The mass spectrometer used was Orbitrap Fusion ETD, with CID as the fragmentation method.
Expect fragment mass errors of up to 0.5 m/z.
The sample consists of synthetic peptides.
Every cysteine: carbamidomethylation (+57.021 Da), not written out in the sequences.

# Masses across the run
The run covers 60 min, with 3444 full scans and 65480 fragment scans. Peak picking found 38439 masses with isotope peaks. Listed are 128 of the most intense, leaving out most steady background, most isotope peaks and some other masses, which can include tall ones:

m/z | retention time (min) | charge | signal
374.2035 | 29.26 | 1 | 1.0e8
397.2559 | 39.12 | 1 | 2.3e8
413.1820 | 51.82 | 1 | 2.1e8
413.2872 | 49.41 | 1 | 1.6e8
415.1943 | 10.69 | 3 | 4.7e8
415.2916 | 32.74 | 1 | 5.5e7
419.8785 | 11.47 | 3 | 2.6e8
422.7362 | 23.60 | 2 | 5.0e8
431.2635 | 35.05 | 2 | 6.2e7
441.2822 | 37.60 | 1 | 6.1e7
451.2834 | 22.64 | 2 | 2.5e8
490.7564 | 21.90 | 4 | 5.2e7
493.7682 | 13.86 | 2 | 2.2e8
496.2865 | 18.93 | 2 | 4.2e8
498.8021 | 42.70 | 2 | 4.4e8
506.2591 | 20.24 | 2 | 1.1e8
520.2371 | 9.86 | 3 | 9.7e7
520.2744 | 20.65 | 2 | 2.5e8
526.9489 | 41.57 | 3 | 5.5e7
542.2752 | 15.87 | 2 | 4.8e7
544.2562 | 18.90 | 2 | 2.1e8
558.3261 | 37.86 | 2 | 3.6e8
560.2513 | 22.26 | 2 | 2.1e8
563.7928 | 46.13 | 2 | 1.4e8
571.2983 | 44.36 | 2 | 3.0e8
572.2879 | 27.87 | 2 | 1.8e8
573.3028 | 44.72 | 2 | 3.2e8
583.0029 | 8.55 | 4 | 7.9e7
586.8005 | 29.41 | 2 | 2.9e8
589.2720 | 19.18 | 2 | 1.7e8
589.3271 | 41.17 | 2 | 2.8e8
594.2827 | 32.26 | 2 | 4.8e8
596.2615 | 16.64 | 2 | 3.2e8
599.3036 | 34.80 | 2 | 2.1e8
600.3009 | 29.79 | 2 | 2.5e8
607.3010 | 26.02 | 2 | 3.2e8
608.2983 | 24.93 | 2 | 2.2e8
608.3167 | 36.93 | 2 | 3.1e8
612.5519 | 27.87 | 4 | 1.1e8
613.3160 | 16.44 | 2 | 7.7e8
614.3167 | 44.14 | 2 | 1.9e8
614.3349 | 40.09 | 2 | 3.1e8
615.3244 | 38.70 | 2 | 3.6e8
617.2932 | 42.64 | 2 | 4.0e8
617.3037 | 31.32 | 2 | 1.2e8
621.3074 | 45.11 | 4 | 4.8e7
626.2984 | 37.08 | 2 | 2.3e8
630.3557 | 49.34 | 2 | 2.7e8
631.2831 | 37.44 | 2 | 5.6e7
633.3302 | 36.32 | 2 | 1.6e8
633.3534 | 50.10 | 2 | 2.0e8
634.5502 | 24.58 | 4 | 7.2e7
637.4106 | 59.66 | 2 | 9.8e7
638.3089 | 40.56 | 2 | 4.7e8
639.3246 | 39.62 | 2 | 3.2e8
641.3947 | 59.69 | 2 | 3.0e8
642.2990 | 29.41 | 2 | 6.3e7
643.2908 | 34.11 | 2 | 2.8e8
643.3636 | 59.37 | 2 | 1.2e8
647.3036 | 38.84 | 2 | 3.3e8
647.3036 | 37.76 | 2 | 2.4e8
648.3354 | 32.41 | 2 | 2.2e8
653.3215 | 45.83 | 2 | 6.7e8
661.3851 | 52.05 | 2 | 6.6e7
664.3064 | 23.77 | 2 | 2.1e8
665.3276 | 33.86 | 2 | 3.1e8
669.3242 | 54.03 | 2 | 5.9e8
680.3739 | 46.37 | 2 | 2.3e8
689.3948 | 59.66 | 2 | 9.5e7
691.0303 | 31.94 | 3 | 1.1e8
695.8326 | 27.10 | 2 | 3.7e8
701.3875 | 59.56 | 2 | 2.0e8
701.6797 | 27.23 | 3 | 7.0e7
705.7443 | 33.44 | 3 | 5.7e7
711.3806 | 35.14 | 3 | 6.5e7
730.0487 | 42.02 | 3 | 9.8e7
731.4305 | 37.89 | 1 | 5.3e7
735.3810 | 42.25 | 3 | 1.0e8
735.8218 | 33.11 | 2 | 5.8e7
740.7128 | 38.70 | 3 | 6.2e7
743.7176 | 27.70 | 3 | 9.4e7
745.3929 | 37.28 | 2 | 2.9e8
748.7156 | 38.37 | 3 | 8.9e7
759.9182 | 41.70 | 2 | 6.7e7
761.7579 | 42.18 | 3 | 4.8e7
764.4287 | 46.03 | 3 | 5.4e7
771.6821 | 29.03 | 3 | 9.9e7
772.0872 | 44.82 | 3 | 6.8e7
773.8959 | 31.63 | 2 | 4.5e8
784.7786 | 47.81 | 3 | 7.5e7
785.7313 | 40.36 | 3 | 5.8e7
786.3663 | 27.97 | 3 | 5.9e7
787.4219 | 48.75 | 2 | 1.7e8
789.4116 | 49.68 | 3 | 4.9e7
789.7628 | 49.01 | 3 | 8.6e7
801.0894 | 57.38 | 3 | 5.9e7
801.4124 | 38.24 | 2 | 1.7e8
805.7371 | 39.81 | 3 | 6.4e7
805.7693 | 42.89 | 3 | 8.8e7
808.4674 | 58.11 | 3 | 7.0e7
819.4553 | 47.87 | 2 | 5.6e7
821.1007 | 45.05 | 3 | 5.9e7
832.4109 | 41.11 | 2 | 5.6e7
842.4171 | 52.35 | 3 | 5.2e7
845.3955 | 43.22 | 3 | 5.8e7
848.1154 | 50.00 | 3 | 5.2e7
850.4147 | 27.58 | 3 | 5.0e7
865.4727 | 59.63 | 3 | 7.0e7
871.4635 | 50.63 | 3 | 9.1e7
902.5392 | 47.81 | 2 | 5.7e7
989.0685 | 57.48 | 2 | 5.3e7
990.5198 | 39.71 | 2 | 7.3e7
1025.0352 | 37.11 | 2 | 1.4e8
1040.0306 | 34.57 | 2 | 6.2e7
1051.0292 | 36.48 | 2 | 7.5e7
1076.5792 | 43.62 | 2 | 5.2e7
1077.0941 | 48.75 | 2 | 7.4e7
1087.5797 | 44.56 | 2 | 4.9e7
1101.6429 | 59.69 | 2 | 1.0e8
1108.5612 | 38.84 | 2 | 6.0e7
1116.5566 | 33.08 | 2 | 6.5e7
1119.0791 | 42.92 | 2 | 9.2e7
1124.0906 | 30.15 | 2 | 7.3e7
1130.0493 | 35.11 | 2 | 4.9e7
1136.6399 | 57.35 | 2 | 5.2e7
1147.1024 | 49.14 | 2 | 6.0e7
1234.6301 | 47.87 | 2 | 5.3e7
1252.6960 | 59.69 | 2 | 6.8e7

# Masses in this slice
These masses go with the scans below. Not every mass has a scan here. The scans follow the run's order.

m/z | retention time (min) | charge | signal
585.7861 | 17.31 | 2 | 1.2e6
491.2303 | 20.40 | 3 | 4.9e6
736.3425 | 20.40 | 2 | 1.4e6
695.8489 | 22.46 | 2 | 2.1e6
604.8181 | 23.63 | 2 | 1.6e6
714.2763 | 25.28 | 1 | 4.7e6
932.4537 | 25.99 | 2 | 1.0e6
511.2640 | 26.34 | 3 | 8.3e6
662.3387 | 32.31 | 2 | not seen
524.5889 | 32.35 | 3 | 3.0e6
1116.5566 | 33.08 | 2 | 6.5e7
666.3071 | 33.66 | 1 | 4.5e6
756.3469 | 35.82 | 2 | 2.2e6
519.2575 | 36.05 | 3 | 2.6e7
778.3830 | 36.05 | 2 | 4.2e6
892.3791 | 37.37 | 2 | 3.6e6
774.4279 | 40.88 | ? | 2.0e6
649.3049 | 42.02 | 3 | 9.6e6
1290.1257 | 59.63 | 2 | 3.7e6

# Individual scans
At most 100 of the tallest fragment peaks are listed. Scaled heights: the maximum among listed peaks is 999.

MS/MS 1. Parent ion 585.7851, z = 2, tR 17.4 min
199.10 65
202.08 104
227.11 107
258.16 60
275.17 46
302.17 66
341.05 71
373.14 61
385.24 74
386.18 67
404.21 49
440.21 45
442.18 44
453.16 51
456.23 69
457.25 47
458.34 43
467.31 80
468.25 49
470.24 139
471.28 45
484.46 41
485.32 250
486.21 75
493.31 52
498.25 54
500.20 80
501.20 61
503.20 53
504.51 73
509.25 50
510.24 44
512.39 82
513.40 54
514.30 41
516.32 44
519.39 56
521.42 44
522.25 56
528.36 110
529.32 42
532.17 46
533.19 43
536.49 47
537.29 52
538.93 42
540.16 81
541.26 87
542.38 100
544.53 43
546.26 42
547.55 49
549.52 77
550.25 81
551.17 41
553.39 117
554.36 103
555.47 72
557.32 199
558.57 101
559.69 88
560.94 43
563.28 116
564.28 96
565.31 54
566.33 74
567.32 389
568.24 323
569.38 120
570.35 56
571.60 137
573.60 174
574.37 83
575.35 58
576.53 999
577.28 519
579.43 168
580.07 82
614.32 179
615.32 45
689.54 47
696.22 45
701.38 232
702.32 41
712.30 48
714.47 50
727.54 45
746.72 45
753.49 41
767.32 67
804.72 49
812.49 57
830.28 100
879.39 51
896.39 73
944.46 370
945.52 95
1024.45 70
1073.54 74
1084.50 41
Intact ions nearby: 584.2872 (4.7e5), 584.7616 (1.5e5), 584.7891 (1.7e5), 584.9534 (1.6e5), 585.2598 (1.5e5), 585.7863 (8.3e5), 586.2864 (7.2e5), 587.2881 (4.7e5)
Annotated peaks: 275.17: y2 +QK; 404.21: y3 +E; 614.32: y5 +PL; 701.38: y6 +S; 830.28: y7 +E; 944.46: y8 +N; 1073.54: y9 +E; 227.11: b2 +PE; 341.05: b3 +N; 470.24: b4 +E; 557.32: b5 +S; 767.32: b7 +PL; 896.39: b8 +E; 1024.45: b9 +Q; 258.16: y2-NH3; 812.49: y7-H2O; 528.36: y9-H2O^2; 453.16: b4-NH3; 540.16: b5-NH3; 879.39: b8-NH3; 199.10: a2; 442.18: a4; 576.53: parent-H2O^2; 471.28: b4+i; 615.32: y5+i; 702.32: y6+i; 945.52: y8+i
Potential peptides: {"PENESPLEQK": "99%"}

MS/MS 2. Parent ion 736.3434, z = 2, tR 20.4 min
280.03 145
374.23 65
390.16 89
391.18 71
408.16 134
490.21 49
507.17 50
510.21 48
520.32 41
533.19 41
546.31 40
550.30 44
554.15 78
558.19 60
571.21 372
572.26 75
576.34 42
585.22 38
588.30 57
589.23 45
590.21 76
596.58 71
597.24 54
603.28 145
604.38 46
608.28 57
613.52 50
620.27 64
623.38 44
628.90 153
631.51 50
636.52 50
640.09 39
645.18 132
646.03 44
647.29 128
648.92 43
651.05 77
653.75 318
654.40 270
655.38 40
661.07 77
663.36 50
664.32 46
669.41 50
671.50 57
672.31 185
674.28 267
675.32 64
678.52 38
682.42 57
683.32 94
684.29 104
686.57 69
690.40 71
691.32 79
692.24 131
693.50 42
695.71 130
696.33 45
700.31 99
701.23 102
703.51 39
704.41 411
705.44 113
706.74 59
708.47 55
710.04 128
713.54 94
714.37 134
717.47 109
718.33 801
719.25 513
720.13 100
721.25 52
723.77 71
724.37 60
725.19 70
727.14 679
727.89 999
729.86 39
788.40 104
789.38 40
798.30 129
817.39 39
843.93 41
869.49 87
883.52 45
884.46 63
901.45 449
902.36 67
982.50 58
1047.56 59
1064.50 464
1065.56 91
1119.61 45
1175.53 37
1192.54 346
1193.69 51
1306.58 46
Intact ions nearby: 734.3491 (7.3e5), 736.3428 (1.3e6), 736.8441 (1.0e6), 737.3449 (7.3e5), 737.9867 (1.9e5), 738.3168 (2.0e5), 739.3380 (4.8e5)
Annotated peaks: 280.03: y2 +NM(+15.99); 408.16: y3 +Q; 571.21: y4 +Y; 684.29: y5 +L; 798.30: y6 +N; 869.49: y7 +A; 982.50: y8 +L; 628.90: y10^2 +HH; 490.21: b4; 603.28: b5 +L; 674.28: b6 +A; 788.40: b7 +N; 901.45: b8 +L; 1064.50: b9 +Y; 1192.54: b10 +Q; 1306.58: b11 +N; 653.75: b11^2; 390.16: y3-H2O; 554.15: y4-NH3; 585.22: b5-H2O; 883.52: b8-H2O; 884.46: b8-NH3; 1047.56: b9-NH3; 1175.53: b10-NH3; 727.14: parent-H2O^2; 572.26: y4+i; 604.38: b5+i; 675.32: b6+i; 789.38: b7+i; 902.36: b8+i; 1065.56: b9+i; 1193.69: b10+i
Potential peptides: {"TNHHLANLYQNM(+15.99)": "99%"}

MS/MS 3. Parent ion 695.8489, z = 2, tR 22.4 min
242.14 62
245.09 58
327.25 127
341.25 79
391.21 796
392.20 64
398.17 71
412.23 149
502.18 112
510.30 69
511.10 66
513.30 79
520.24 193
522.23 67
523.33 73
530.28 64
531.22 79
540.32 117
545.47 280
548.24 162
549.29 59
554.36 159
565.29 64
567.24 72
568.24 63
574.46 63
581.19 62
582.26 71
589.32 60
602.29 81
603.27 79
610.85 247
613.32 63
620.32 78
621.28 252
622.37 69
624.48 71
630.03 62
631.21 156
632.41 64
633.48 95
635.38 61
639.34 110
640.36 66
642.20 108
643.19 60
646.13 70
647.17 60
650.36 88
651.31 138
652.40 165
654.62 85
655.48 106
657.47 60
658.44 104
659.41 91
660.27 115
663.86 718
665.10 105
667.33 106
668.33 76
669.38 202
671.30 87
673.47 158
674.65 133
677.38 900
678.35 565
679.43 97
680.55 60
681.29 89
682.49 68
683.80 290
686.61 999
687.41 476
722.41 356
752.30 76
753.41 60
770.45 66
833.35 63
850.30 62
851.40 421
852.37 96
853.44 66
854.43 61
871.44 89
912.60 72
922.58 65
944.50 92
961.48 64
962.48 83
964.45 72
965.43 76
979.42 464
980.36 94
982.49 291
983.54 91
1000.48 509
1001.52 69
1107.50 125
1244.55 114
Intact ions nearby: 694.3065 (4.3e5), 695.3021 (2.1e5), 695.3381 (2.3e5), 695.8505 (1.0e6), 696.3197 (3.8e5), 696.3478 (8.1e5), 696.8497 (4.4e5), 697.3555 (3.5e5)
Annotated peaks: 391.21: y3 +PM(+15.99)K; 520.24: y4 +E; 621.28: y5 +T; 722.41: y6 +T; 851.40: y7 +E; 979.42: y8 +Q; 1107.50: y9 +Q; 554.36: y9^2; 610.85: y10^2 +L; 639.34: y11^2 +G; 412.23: b4; 540.32: b5 +Q; 669.38: b6 +E; 770.45: b7 +T; 871.44: b8 +T; 1000.48: b9 +E; 1244.55: b11 +PM(+15.99); 502.18: y4-H2O; 833.35: y7-H2O; 961.48: y8-H2O; 522.23: b5-H2O; 523.33: b5-NH3; 651.31: b6-H2O; 652.40: b6-NH3; 752.30: b7-H2O; 982.49: b9-H2O; 686.61: parent-H2O^2; 392.20: y3+i; 622.37: y5+i; 852.37: y7+i; 980.36: y8+i; 983.54: b9-H2O+i; 1001.52: b9+i
Potential peptides: {"LGLQQETTEPM(+15.99)K": "99%"}

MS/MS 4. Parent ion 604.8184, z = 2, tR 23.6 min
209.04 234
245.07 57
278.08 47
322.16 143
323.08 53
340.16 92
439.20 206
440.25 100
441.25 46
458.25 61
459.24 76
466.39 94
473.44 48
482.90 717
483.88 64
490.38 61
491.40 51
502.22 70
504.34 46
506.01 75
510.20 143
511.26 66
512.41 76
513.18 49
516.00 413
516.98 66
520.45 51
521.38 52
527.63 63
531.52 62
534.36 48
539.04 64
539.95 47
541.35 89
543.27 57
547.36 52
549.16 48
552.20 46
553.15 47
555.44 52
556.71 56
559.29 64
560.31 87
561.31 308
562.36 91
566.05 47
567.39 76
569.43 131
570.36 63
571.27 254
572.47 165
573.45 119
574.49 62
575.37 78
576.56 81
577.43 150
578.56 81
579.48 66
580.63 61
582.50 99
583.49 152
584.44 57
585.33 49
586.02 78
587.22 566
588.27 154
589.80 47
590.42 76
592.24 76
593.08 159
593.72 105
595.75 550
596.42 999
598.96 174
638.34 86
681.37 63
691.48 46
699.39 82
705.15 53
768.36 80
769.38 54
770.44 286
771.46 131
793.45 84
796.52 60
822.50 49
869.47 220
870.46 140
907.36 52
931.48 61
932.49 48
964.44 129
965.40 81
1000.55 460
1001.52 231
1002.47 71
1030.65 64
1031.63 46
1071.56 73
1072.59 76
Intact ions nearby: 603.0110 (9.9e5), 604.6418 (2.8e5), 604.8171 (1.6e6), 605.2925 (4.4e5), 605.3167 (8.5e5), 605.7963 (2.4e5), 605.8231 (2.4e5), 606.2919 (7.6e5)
Annotated peaks: 278.08: y2 +VC; 571.27: y5 +PPV; 699.39: y6 +K; 770.44: y7 +A; 869.47: y8 +V; 1000.55: y9 +M; 1071.56: y10 +A; 209.04: b2 +HA; 340.16: b3 +M; 439.20: b4 +V; 510.20: b5 +A; 638.34: b6 +K; 931.48: b9 +PPV; 466.39: b9^2; 1030.65: b10 +V; 516.00: b10^2; 681.37: y6-H2O; 322.16: b3-H2O; 595.75: parent-H2O^2; 511.26: b5+i; 771.46: y7+i; 870.46: y8+i; 1001.52: y9+i; 1031.63: b10+i
Potential peptides: {"HAMVAKPPVVC": "99%"}

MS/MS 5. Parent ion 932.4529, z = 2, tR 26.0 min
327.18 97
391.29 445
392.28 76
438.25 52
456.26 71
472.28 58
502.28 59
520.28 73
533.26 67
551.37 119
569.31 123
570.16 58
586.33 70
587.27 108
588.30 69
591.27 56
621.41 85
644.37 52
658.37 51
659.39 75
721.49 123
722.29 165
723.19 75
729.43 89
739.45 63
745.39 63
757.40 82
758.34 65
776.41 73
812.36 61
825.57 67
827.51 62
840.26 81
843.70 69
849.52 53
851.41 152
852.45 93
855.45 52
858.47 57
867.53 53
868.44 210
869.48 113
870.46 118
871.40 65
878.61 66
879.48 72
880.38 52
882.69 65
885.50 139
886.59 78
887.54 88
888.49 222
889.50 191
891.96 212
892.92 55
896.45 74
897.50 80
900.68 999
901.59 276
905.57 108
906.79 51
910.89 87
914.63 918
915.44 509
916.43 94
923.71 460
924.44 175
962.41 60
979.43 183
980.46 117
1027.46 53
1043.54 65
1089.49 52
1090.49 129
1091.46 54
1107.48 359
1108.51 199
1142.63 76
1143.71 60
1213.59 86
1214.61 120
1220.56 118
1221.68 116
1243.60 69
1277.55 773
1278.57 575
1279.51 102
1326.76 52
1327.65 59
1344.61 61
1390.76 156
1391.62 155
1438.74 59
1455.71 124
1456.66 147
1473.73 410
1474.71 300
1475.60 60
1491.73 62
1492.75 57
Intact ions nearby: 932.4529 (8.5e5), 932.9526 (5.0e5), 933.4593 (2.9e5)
Against scan 3, the neutral mass is about 473.21 Da heavier. Shared peaks include scan 3's y3, y4, y5, y6, y7, y8 and y9. Shifted by that mass: scan 3's b4 to 885.50 (b9 here), b6 to 1142.63 (b11 here), b7 to 1243.60 (b12 here), b8 to 1344.61 (b13 here), b9 to 1473.73 (b14 here).
Annotated peaks: 391.29: y3 +PM(+15.99)K; 520.28: y4 +E; 621.41: y5 +T; 722.29: y6 +T; 851.41: y7 +E; 979.43: y8 +Q; 1107.48: y9 +Q; 1220.56: y10 +L; 1277.55: y11 +G; 1390.76: y12 +L; 1491.73: y13 +T; 587.27: b6; 644.37: b7 +G; 757.40: b8 +L; 885.50: b9 +Q; 1142.63: b11 +QE; 1243.60: b12 +T; 1344.61: b13 +T; 1473.73: b14 +E; 502.28: y4-H2O; 962.41: y8-NH3; 1089.49: y9-H2O; 1090.49: y9-NH3; 456.26: b5-H2O; 569.31: b6-H2O; 739.45: b8-H2O; 867.53: b9-H2O; 868.44: b9-NH3; 1326.76: b13-H2O; 1327.65: b13-NH3; 1455.71: b14-H2O; 1456.66: b14-NH3; 729.43: a8; 923.71: parent-H2O^2; 392.28: y3+i; 570.16: b6-H2O+i; 723.19: y6+i; 852.45: y7+i; 869.48: b9-NH3+i; 886.59: b9+i; 980.46: y8+i; 1091.46: y9-NH3+i; 1108.51: y9+i; 1143.71: b11+i; 1278.57: y11+i; 1391.62: y12+i; 1474.71: b14+i; 1492.75: y13+i
Potential peptides: {"PSTSTLGLQQETTEPM(+15.99)K": "99%"}

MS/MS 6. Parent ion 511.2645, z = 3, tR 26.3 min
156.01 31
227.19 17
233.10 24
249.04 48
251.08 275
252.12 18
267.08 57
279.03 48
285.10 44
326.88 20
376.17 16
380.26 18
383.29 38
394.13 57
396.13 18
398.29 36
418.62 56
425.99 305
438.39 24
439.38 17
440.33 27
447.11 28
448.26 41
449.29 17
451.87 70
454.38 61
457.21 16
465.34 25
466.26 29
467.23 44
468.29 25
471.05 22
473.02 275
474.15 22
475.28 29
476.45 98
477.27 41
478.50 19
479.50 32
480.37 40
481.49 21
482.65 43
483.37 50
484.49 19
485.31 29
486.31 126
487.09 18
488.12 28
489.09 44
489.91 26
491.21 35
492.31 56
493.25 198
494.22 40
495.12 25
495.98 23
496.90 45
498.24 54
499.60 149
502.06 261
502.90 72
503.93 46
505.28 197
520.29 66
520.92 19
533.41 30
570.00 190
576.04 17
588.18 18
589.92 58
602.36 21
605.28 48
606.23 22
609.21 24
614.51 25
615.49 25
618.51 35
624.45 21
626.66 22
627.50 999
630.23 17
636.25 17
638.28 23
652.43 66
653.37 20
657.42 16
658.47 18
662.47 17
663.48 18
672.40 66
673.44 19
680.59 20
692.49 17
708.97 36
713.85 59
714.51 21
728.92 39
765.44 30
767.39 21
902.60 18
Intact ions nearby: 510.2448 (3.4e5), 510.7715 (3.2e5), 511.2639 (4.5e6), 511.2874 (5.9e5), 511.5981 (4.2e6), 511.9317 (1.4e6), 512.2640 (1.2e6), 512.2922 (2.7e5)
Annotated peaks: 652.43: y6; 765.44: y7 +L; 570.00: y10^2 +VHH; 627.50: y11^2 +D; 473.02: y12^3 +Y; 279.03: b2 +DY; 394.13: b3 +D; 493.25: b4 +V; 767.39: b6 +HH; 486.31: b12^3; 251.08: a2; 505.28: parent-H2O^3; 494.22: b4+i; 653.37: y6+i
Potential peptides: {"DYDVHHLHRGLLG": "99%"}

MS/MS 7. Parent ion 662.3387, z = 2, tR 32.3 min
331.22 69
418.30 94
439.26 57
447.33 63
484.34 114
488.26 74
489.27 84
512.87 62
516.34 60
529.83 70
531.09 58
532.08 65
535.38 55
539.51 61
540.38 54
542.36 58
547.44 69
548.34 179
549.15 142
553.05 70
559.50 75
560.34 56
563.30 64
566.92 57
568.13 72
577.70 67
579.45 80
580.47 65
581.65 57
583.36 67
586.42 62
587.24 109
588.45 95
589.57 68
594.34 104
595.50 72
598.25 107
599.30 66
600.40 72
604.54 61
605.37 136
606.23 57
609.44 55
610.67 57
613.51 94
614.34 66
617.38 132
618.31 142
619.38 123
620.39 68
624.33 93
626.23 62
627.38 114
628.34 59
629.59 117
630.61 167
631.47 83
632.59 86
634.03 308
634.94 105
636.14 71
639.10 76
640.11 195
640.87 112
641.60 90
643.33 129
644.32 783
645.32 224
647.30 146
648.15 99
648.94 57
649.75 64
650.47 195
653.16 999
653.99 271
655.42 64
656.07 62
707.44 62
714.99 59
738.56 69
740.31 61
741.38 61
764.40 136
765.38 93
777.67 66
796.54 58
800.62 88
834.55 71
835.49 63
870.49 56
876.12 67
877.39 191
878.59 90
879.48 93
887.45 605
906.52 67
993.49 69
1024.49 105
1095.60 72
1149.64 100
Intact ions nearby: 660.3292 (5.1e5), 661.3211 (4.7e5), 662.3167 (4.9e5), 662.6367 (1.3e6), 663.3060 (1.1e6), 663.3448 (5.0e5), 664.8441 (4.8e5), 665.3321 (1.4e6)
Annotated peaks: 331.22: y3 +GVR; 418.30: y4 +S; 489.27: y5 +A; 617.38: y6 +Q; 764.40: y7 +M(+15.99); 877.39: y8 +L; 1024.49: y9 +F; 1095.60: y10 +A; 548.34: y10^2; 447.33: b4; 707.44: b6 +LM(+15.99); 906.52: b8 +QA; 993.49: b9 +S; 1149.64: b11 +GV; 600.40: y6-NH3; 542.36: b5-H2O; 653.16: parent-H2O^2; 878.59: y8+i
Potential peptides: {"VEAFLM(+15.99)QASGVR": "99%"}

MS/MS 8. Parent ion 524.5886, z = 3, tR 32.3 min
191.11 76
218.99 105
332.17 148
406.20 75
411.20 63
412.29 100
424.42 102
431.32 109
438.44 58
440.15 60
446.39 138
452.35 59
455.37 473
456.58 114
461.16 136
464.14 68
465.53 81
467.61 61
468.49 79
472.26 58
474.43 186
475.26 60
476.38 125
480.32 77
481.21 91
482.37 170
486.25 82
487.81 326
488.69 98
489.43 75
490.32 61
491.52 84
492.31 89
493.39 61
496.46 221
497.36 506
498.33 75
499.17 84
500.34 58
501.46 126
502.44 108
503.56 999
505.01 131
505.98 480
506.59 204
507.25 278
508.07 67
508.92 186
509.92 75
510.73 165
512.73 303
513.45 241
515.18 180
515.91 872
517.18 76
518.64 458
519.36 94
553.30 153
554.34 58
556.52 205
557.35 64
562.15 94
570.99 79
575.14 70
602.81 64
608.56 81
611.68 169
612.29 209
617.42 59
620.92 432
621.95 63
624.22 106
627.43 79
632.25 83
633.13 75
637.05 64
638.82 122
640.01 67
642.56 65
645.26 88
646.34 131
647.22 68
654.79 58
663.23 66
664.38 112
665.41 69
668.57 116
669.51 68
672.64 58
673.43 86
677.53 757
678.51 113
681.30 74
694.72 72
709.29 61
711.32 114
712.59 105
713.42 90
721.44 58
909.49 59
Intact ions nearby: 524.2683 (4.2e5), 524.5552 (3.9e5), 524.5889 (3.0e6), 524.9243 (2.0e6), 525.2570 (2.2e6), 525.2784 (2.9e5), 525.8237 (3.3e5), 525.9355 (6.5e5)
Annotated peaks: 406.20: y3 +LHH; 553.30: y4 +F; 624.22: y5 +A; 711.32: y6 +S; 909.49: y8 +PT; 455.37: y8^2; 505.98: y9^2 +T; 556.52: y10^2 +T; 620.92: y11^2 +E; 677.53: y12^2 +L; 218.99: b2 +M(+15.99)A; 332.17: b3 +L; 461.16: b4 +E; 562.15: b5 +T; 663.23: b6 +T; 431.32: b8^2 +PT; 645.26: b6-H2O; 191.11: a2; 518.64: parent-H2O^3; 554.34: y4+i
Potential peptides: {"M(+15.99)ALETTPTSAFLHH": "99%"}

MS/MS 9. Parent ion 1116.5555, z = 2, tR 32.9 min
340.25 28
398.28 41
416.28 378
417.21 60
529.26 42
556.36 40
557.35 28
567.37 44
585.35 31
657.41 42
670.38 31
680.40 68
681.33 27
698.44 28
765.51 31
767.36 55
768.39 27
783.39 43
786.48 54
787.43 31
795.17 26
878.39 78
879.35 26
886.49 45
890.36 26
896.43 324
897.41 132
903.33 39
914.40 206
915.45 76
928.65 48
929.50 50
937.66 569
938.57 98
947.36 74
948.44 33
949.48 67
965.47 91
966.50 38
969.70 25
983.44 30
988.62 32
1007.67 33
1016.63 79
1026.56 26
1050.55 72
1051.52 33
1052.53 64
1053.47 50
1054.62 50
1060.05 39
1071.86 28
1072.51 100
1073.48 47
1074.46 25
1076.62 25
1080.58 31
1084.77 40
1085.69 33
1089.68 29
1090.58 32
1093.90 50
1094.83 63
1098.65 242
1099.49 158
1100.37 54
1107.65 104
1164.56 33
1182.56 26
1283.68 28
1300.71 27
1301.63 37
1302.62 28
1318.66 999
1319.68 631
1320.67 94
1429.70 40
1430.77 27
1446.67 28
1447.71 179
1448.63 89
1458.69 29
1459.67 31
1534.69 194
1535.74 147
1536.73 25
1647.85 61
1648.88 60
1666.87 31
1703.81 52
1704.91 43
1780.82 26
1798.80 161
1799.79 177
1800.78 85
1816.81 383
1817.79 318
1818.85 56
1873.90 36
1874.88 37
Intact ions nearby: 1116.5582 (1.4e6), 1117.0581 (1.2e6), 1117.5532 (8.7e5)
Annotated peaks: 416.28: y4; 529.26: y5 +I; 657.41: y6 +Q; 786.48: y7 +E; 949.48: y8 +Y; 1318.66: y12; 1447.71: y13 +E; 1534.69: y14 +S; 1647.85: y15 +L; 1873.90: y17 +PE; 937.66: y17^2; 1060.05: y20^2 +SGT; 585.35: b6; 698.44: b7 +L; 914.40: b9 +SE; 1182.56: b12 +PGN; 1283.68: b13 +T; 1446.67: b14 +Y; 1703.81: b16 +EQ; 1816.81: b17 +I; 398.28: y4-H2O; 1300.71: y12-H2O; 1301.63: y12-NH3; 567.37: b6-H2O; 680.40: b7-H2O; 767.36: b8-H2O; 896.43: b9-H2O; 1798.80: b17-H2O; 670.38: a7; 886.49: a9; 983.44: a10; 1107.65: parent-H2O^2; 417.21: y4+i; 787.43: y7+i; 897.41: b9-H2O+i; 915.45: b9+i; 1302.62: y12-NH3+i; 1319.68: y12+i; 1448.63: y13+i; 1535.74: y14+i; 1648.88: y15+i; 1704.91: b16+i; 1817.79: b17+i; 1874.88: y17+i
Potential peptides: {"ISGTPELSEPGNTYEQIPATK": "99%"}

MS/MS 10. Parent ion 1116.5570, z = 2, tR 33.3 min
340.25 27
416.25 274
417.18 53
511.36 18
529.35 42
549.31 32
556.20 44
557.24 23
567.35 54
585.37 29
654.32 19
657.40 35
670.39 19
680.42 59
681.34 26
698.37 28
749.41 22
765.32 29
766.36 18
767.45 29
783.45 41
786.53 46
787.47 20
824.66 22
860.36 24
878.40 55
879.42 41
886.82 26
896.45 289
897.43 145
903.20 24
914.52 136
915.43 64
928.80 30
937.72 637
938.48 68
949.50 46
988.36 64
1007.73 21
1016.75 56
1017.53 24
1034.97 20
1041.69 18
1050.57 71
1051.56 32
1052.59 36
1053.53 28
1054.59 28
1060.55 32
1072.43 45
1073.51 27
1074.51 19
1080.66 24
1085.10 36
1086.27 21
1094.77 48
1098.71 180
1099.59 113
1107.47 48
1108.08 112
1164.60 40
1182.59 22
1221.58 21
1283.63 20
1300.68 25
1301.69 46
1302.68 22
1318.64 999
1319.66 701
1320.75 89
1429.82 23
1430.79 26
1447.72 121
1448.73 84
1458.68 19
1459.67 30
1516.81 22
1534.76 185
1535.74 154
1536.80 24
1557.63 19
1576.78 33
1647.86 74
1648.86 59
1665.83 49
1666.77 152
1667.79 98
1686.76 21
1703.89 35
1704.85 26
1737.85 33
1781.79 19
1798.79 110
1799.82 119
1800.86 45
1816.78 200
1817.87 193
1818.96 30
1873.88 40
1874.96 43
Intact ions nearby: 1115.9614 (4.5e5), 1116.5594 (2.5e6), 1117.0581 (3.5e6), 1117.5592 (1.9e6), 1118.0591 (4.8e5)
Same precursor as scan 9 and at about the same time. The peaks in common include that scan's y7, y8, y12, y13, y14, y15, y17 and y17^2.
Annotated peaks: 416.25: y4; 529.35: y5 +I; 657.40: y6 +Q; 786.53: y7 +E; 949.50: y8 +Y; 1221.58: y11 +GNT; 1318.64: y12 +P; 1447.72: y13 +E; 1534.76: y14 +S; 1647.86: y15 +L; 1873.88: y17 +PE; 937.72: y17^2; 585.37: b6; 698.37: b7 +L; 914.52: b9 +SE; 1182.59: b12 +PGN; 1283.63: b13 +T; 1703.89: b16 +YEQ; 1816.78: b17 +I; 511.36: y5-H2O; 1300.68: y12-H2O; 1301.69: y12-NH3; 1430.79: y13-NH3; 1516.81: y14-H2O; 567.35: b6-H2O; 680.42: b7-H2O; 767.45: b8-H2O; 896.45: b9-H2O; 1557.63: b15-H2O; 1686.76: b16-NH3; 1798.79: b17-H2O; 670.39: a7; 417.18: y4+i; 787.47: y7+i; 897.43: b9-H2O+i; 915.43: b9+i; 1302.68: y12-NH3+i; 1319.66: y12+i; 1448.73: y13+i; 1535.74: y14+i; 1648.86: y15+i; 1704.85: b16+i; 1817.87: b17+i; 1874.96: y17+i
Potential peptides: {"ISGTPELSEPGNTYEQIPATK": "99%"}

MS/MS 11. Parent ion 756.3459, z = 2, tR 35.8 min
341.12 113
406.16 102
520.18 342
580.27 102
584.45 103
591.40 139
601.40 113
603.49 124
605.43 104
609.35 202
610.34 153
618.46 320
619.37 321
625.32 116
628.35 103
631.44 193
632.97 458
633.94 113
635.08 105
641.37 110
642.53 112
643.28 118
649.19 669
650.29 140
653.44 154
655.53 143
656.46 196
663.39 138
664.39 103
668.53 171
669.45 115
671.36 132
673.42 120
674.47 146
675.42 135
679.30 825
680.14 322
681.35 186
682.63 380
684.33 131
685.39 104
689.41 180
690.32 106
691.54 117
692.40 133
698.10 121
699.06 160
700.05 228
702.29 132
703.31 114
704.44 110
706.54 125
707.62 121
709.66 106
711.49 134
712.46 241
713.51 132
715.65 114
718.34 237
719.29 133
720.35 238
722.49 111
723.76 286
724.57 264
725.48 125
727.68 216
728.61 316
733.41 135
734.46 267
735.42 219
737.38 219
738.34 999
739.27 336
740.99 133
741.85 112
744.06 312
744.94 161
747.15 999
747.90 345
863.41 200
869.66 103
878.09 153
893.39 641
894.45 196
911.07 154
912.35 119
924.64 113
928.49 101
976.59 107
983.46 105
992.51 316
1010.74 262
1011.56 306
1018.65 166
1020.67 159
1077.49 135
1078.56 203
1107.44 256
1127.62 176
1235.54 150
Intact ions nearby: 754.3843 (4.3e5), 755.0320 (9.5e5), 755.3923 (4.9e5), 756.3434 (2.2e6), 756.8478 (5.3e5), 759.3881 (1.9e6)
Annotated peaks: 406.16: y3 +YSH; 649.19: y5 +EN; 893.39: y7 +ML; 1107.44: y9 +DV; 1235.54: y10 +Q; 618.46: y10^2; 619.37: b5; 863.41: b7 +ML; 520.18: y4 or b4; 992.51: y8 or b8; 747.15: parent-H2O^2; 650.29: y5+i; 894.45: y7+i
Potential peptides: {"LYQDVMLENYSH": "99%"}

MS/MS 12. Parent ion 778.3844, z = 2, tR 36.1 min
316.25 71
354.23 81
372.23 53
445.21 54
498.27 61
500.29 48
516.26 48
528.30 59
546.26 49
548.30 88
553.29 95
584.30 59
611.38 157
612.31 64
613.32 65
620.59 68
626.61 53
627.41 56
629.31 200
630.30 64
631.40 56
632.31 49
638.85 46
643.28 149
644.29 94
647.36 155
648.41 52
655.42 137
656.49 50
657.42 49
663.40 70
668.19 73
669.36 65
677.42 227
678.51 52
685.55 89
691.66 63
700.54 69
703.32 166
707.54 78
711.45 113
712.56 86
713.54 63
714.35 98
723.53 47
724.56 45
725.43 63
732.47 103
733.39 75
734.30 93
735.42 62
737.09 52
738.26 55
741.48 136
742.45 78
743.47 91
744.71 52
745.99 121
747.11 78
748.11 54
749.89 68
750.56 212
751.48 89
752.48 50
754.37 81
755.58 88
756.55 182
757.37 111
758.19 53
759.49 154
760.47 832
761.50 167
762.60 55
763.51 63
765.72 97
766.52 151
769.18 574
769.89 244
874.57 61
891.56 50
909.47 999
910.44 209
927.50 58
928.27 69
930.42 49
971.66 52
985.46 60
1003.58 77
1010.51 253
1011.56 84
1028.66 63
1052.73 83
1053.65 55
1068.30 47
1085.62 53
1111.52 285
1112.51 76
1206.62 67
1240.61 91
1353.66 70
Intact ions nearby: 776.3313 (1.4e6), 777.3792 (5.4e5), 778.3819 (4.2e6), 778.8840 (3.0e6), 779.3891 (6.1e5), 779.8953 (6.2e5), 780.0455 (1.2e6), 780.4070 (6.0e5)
Against scan 8, the neutral mass is about 15.99 Da lighter. Shared peaks include scan 8's y4, y6, y8 and y12^2. Shifted by that mass: scan 8's b3 to 316.25, b4 to 445.21, b5 to 546.26, b6 to 647.36.
Annotated peaks: 553.29: y4; 711.45: y6 +SA; 909.47: y8 +PT; 1010.51: y9 +T; 1111.52: y10 +T; 1240.61: y11 +E; 1353.66: y12 +L; 677.42: y12^2; 316.25: b3 +MAL; 445.21: b4 +E; 546.26: b5 +T; 647.36: b6 +T; 1003.58: b10; 891.56: y8-H2O; 528.30: b5-H2O; 629.31: b6-H2O; 985.46: b10-H2O; 769.18: parent-H2O^2; 648.41: b6+i; 910.44: y8+i; 1011.56: y9+i; 1112.51: y10+i
Potential peptides: {"MALETTPTSAFLHH": "99%"}

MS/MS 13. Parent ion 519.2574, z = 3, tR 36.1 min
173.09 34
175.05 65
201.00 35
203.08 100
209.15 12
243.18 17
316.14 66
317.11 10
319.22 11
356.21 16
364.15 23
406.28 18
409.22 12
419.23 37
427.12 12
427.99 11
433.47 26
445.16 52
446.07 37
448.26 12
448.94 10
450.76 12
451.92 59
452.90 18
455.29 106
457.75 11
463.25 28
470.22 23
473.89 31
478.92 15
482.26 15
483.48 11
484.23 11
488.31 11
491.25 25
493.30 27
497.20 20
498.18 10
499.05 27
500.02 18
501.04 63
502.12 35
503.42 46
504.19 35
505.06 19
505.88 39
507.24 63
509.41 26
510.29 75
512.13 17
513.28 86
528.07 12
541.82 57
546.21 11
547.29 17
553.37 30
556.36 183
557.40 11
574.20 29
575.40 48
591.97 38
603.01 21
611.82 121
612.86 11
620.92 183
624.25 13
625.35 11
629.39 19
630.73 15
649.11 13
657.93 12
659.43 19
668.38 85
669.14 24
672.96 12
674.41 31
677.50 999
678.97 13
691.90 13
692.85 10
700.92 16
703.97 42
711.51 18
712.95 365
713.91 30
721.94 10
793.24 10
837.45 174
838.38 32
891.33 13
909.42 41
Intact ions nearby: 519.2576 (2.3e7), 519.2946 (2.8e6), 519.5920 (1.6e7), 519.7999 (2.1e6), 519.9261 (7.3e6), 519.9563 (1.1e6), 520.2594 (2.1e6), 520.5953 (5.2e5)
Same neutral mass as scan 12, in a different charge state and at about the same time. The peaks in common include that scan's b3, b4, y4, y8 and y12^2.
Annotated peaks: 553.37: y4; 909.42: y8; 455.29: y8^2; 505.88: y9^2 +T; 556.36: y10^2 +T; 620.92: y11^2 +E; 677.50: y12^2 +L; 712.95: y13^2 +A; 203.08: b2 +MA; 316.14: b3 +L; 445.16: b4 +E; 611.82: y11-H2O^2; 668.38: y12-H2O^2; 175.05: a2; 513.28: parent-H2O^3
Potential peptides: {"MALETTPTSAFLHH": "99%"}

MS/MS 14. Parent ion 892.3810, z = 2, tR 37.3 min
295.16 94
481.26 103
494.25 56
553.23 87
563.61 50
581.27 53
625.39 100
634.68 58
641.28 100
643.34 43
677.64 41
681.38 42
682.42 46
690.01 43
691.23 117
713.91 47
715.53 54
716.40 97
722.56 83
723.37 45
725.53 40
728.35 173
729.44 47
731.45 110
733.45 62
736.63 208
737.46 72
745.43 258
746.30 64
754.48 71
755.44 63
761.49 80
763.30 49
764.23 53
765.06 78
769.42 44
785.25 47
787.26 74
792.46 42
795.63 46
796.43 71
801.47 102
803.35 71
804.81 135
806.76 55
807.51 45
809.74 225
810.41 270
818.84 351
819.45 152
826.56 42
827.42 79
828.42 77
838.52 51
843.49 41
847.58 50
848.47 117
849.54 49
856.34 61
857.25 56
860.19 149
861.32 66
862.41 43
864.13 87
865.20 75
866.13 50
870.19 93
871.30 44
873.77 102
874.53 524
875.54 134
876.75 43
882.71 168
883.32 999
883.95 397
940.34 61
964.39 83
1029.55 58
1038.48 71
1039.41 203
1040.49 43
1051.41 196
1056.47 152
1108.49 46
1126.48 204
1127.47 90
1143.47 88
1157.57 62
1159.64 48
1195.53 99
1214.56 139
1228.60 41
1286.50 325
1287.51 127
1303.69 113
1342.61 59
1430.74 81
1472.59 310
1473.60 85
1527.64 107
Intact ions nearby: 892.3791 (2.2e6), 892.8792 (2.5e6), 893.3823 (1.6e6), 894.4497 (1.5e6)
Annotated peaks: 295.16: y2 +FE; 481.26: y3 +W; 641.28: y4 +C; 728.35: y5 +S; 827.42: y6 +V; 964.39: y7 +H; 1051.41: y8 +S; 1214.56: y9 +Y; 1342.61: y10 +Q; 1527.64: y12 +GQ; 733.45: b6; 1056.47: b9 +SHV; 1143.47: b10 +S; 1303.69: b11 +C; 745.43: b12^2 +W; 818.84: b13^2 +F; 553.23: b5-NH3; 715.53: b6-H2O; 716.40: b6-NH3; 803.35: b7-NH3; 940.34: b8-NH3; 1038.48: b9-H2O; 1039.41: b9-NH3; 1126.48: b10-NH3; 1286.50: b11-NH3; 1472.59: b12-NH3; 792.46: a7; 883.32: parent-H2O^2; 729.44: y5+i; 1040.49: b9-NH3+i; 1127.47: b10-NH3+i; 1287.51: b11-NH3+i; 1473.60: b12-NH3+i
Potential peptides: {"QQGQQYSHVSCWFE": "99%"}

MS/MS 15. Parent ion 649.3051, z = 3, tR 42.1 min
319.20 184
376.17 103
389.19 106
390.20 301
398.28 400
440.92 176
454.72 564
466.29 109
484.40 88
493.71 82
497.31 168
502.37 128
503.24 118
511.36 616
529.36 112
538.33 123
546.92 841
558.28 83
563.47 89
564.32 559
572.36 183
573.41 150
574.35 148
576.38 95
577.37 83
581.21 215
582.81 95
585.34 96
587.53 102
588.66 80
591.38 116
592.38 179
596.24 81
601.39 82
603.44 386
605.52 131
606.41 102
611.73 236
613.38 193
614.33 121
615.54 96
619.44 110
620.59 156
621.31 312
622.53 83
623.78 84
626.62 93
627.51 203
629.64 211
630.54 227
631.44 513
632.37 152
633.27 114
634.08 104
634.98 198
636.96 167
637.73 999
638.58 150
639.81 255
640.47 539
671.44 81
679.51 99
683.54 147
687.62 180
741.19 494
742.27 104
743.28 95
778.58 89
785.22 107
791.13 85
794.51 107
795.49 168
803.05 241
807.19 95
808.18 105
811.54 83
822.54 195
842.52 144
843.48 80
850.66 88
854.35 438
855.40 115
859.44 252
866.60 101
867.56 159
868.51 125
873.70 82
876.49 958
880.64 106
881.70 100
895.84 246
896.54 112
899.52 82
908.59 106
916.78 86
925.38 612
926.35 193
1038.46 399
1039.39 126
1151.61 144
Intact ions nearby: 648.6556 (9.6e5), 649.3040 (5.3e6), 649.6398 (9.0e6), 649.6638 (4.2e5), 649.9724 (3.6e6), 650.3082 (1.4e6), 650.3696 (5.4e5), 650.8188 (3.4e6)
Annotated peaks: 466.29: y3 +YFH; 581.21: y4 +D; 741.19: y5 +C; 854.35: y6 +L; 925.38: y7 +A; 1038.46: y8 +L; 1151.61: y9 +L; 576.38: y9^2; 803.05: y13^2; 876.49: y14^2 +F; 398.28: b7^2; 454.72: b8^2 +L; 511.36: b9^2 +L; 546.92: b10^2 +A; 603.44: b11^2 +L; 683.54: b12^2 +C; 822.54: b14^2 +DY; 742.27: y5+i; 855.40: y6+i; 926.35: y7+i; 1039.39: y8+i
Potential peptides: {"GHFNTTHLLALCDYFH": "99%"}

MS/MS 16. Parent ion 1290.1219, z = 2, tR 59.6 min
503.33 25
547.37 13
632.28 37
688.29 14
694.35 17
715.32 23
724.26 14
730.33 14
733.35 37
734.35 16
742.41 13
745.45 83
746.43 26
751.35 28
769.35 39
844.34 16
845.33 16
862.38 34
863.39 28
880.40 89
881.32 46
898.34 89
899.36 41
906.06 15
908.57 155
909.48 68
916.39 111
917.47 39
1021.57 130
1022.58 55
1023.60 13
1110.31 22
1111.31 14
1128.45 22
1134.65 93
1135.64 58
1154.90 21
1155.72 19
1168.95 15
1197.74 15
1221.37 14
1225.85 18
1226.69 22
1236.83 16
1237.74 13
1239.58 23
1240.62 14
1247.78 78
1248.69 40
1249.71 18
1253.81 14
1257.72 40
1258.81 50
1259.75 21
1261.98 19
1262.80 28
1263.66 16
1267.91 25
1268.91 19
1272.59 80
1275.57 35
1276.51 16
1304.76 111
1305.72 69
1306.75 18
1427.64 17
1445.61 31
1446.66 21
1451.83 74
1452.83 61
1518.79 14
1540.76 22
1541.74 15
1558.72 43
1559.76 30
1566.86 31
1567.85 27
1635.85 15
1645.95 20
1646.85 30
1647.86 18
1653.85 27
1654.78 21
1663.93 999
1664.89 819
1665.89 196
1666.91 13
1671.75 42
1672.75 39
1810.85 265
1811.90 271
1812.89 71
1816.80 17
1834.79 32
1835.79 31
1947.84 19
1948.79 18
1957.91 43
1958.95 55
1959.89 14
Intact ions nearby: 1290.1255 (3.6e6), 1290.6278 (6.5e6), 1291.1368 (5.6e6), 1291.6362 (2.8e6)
Annotated peaks: 503.33: y4; 632.28: y5 +E; 745.45: y6 +L; 908.57: y7 +Y; 1021.57: y8 +L; 1134.65: y9 +L; 1247.78: y10 +L; 1304.76: y11 +G; 1451.83: y12 +F; 1566.86: y13 +D; 1663.93: y14 +P; 1810.85: y15 +F; 1957.91: y16 +F; 769.35: b8; 916.39: b9 +F; 1128.45: b11 +PD; 1275.57: b12 +F; 1445.61: b14 +GL; 1558.72: b15 +L; 1671.75: b16 +L; 1834.79: b17 +Y; 1646.85: y14-NH3; 751.35: b8-H2O; 898.34: b9-H2O; 1540.76: b15-H2O; 1653.85: b16-H2O; 746.43: y6+i; 909.48: y7+i; 917.47: b9+i; 1022.58: y8+i; 1135.64: y9+i; 1248.69: y10+i; 1276.51: b12+i; 1305.72: y11+i; 1446.66: b14+i; 1452.83: y12+i; 1541.74: b15-H2O+i; 1559.76: b15+i; 1567.85: y13+i; 1647.86: y14-NH3+i; 1654.78: b16-H2O+i; 1664.89: y14+i; 1672.75: b16+i; 1811.90: y15+i; 1835.79: b17+i; 1958.95: y16+i
Potential peptides: {"ADSSSSSFFPDFGLLLYLEELNK": "90%"}

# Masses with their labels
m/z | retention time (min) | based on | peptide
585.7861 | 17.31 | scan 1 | PENESPLEQK
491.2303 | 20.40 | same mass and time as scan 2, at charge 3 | TNHHLANLYQNM(+15.99)
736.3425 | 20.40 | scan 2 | TNHHLANLYQNM(+15.99)
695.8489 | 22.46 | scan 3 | LGLQQETTEPM(+15.99)K
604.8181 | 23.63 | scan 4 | HAMVAKPPVVC
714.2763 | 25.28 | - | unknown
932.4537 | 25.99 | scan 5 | PSTSTLGLQQETTEPM(+15.99)K
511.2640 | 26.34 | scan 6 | DYDVHHLHRGLLG
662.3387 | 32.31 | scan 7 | VEAFLM(+15.99)QASGVR
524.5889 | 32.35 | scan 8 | M(+15.99)ALETTPTSAFLHH
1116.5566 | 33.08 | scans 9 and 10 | ISGTPELSEPGNTYEQIPATK
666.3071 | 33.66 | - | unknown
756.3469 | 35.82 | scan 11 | LYQDVMLENYSH
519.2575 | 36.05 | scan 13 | MALETTPTSAFLHH
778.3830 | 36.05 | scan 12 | MALETTPTSAFLHH
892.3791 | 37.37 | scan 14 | QQGQQYSHVSCWFE
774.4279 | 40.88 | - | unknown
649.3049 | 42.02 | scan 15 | GHFNTTHLLALCDYFH
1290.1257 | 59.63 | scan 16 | ADSSSSSFFPDFGLLLYLEELNK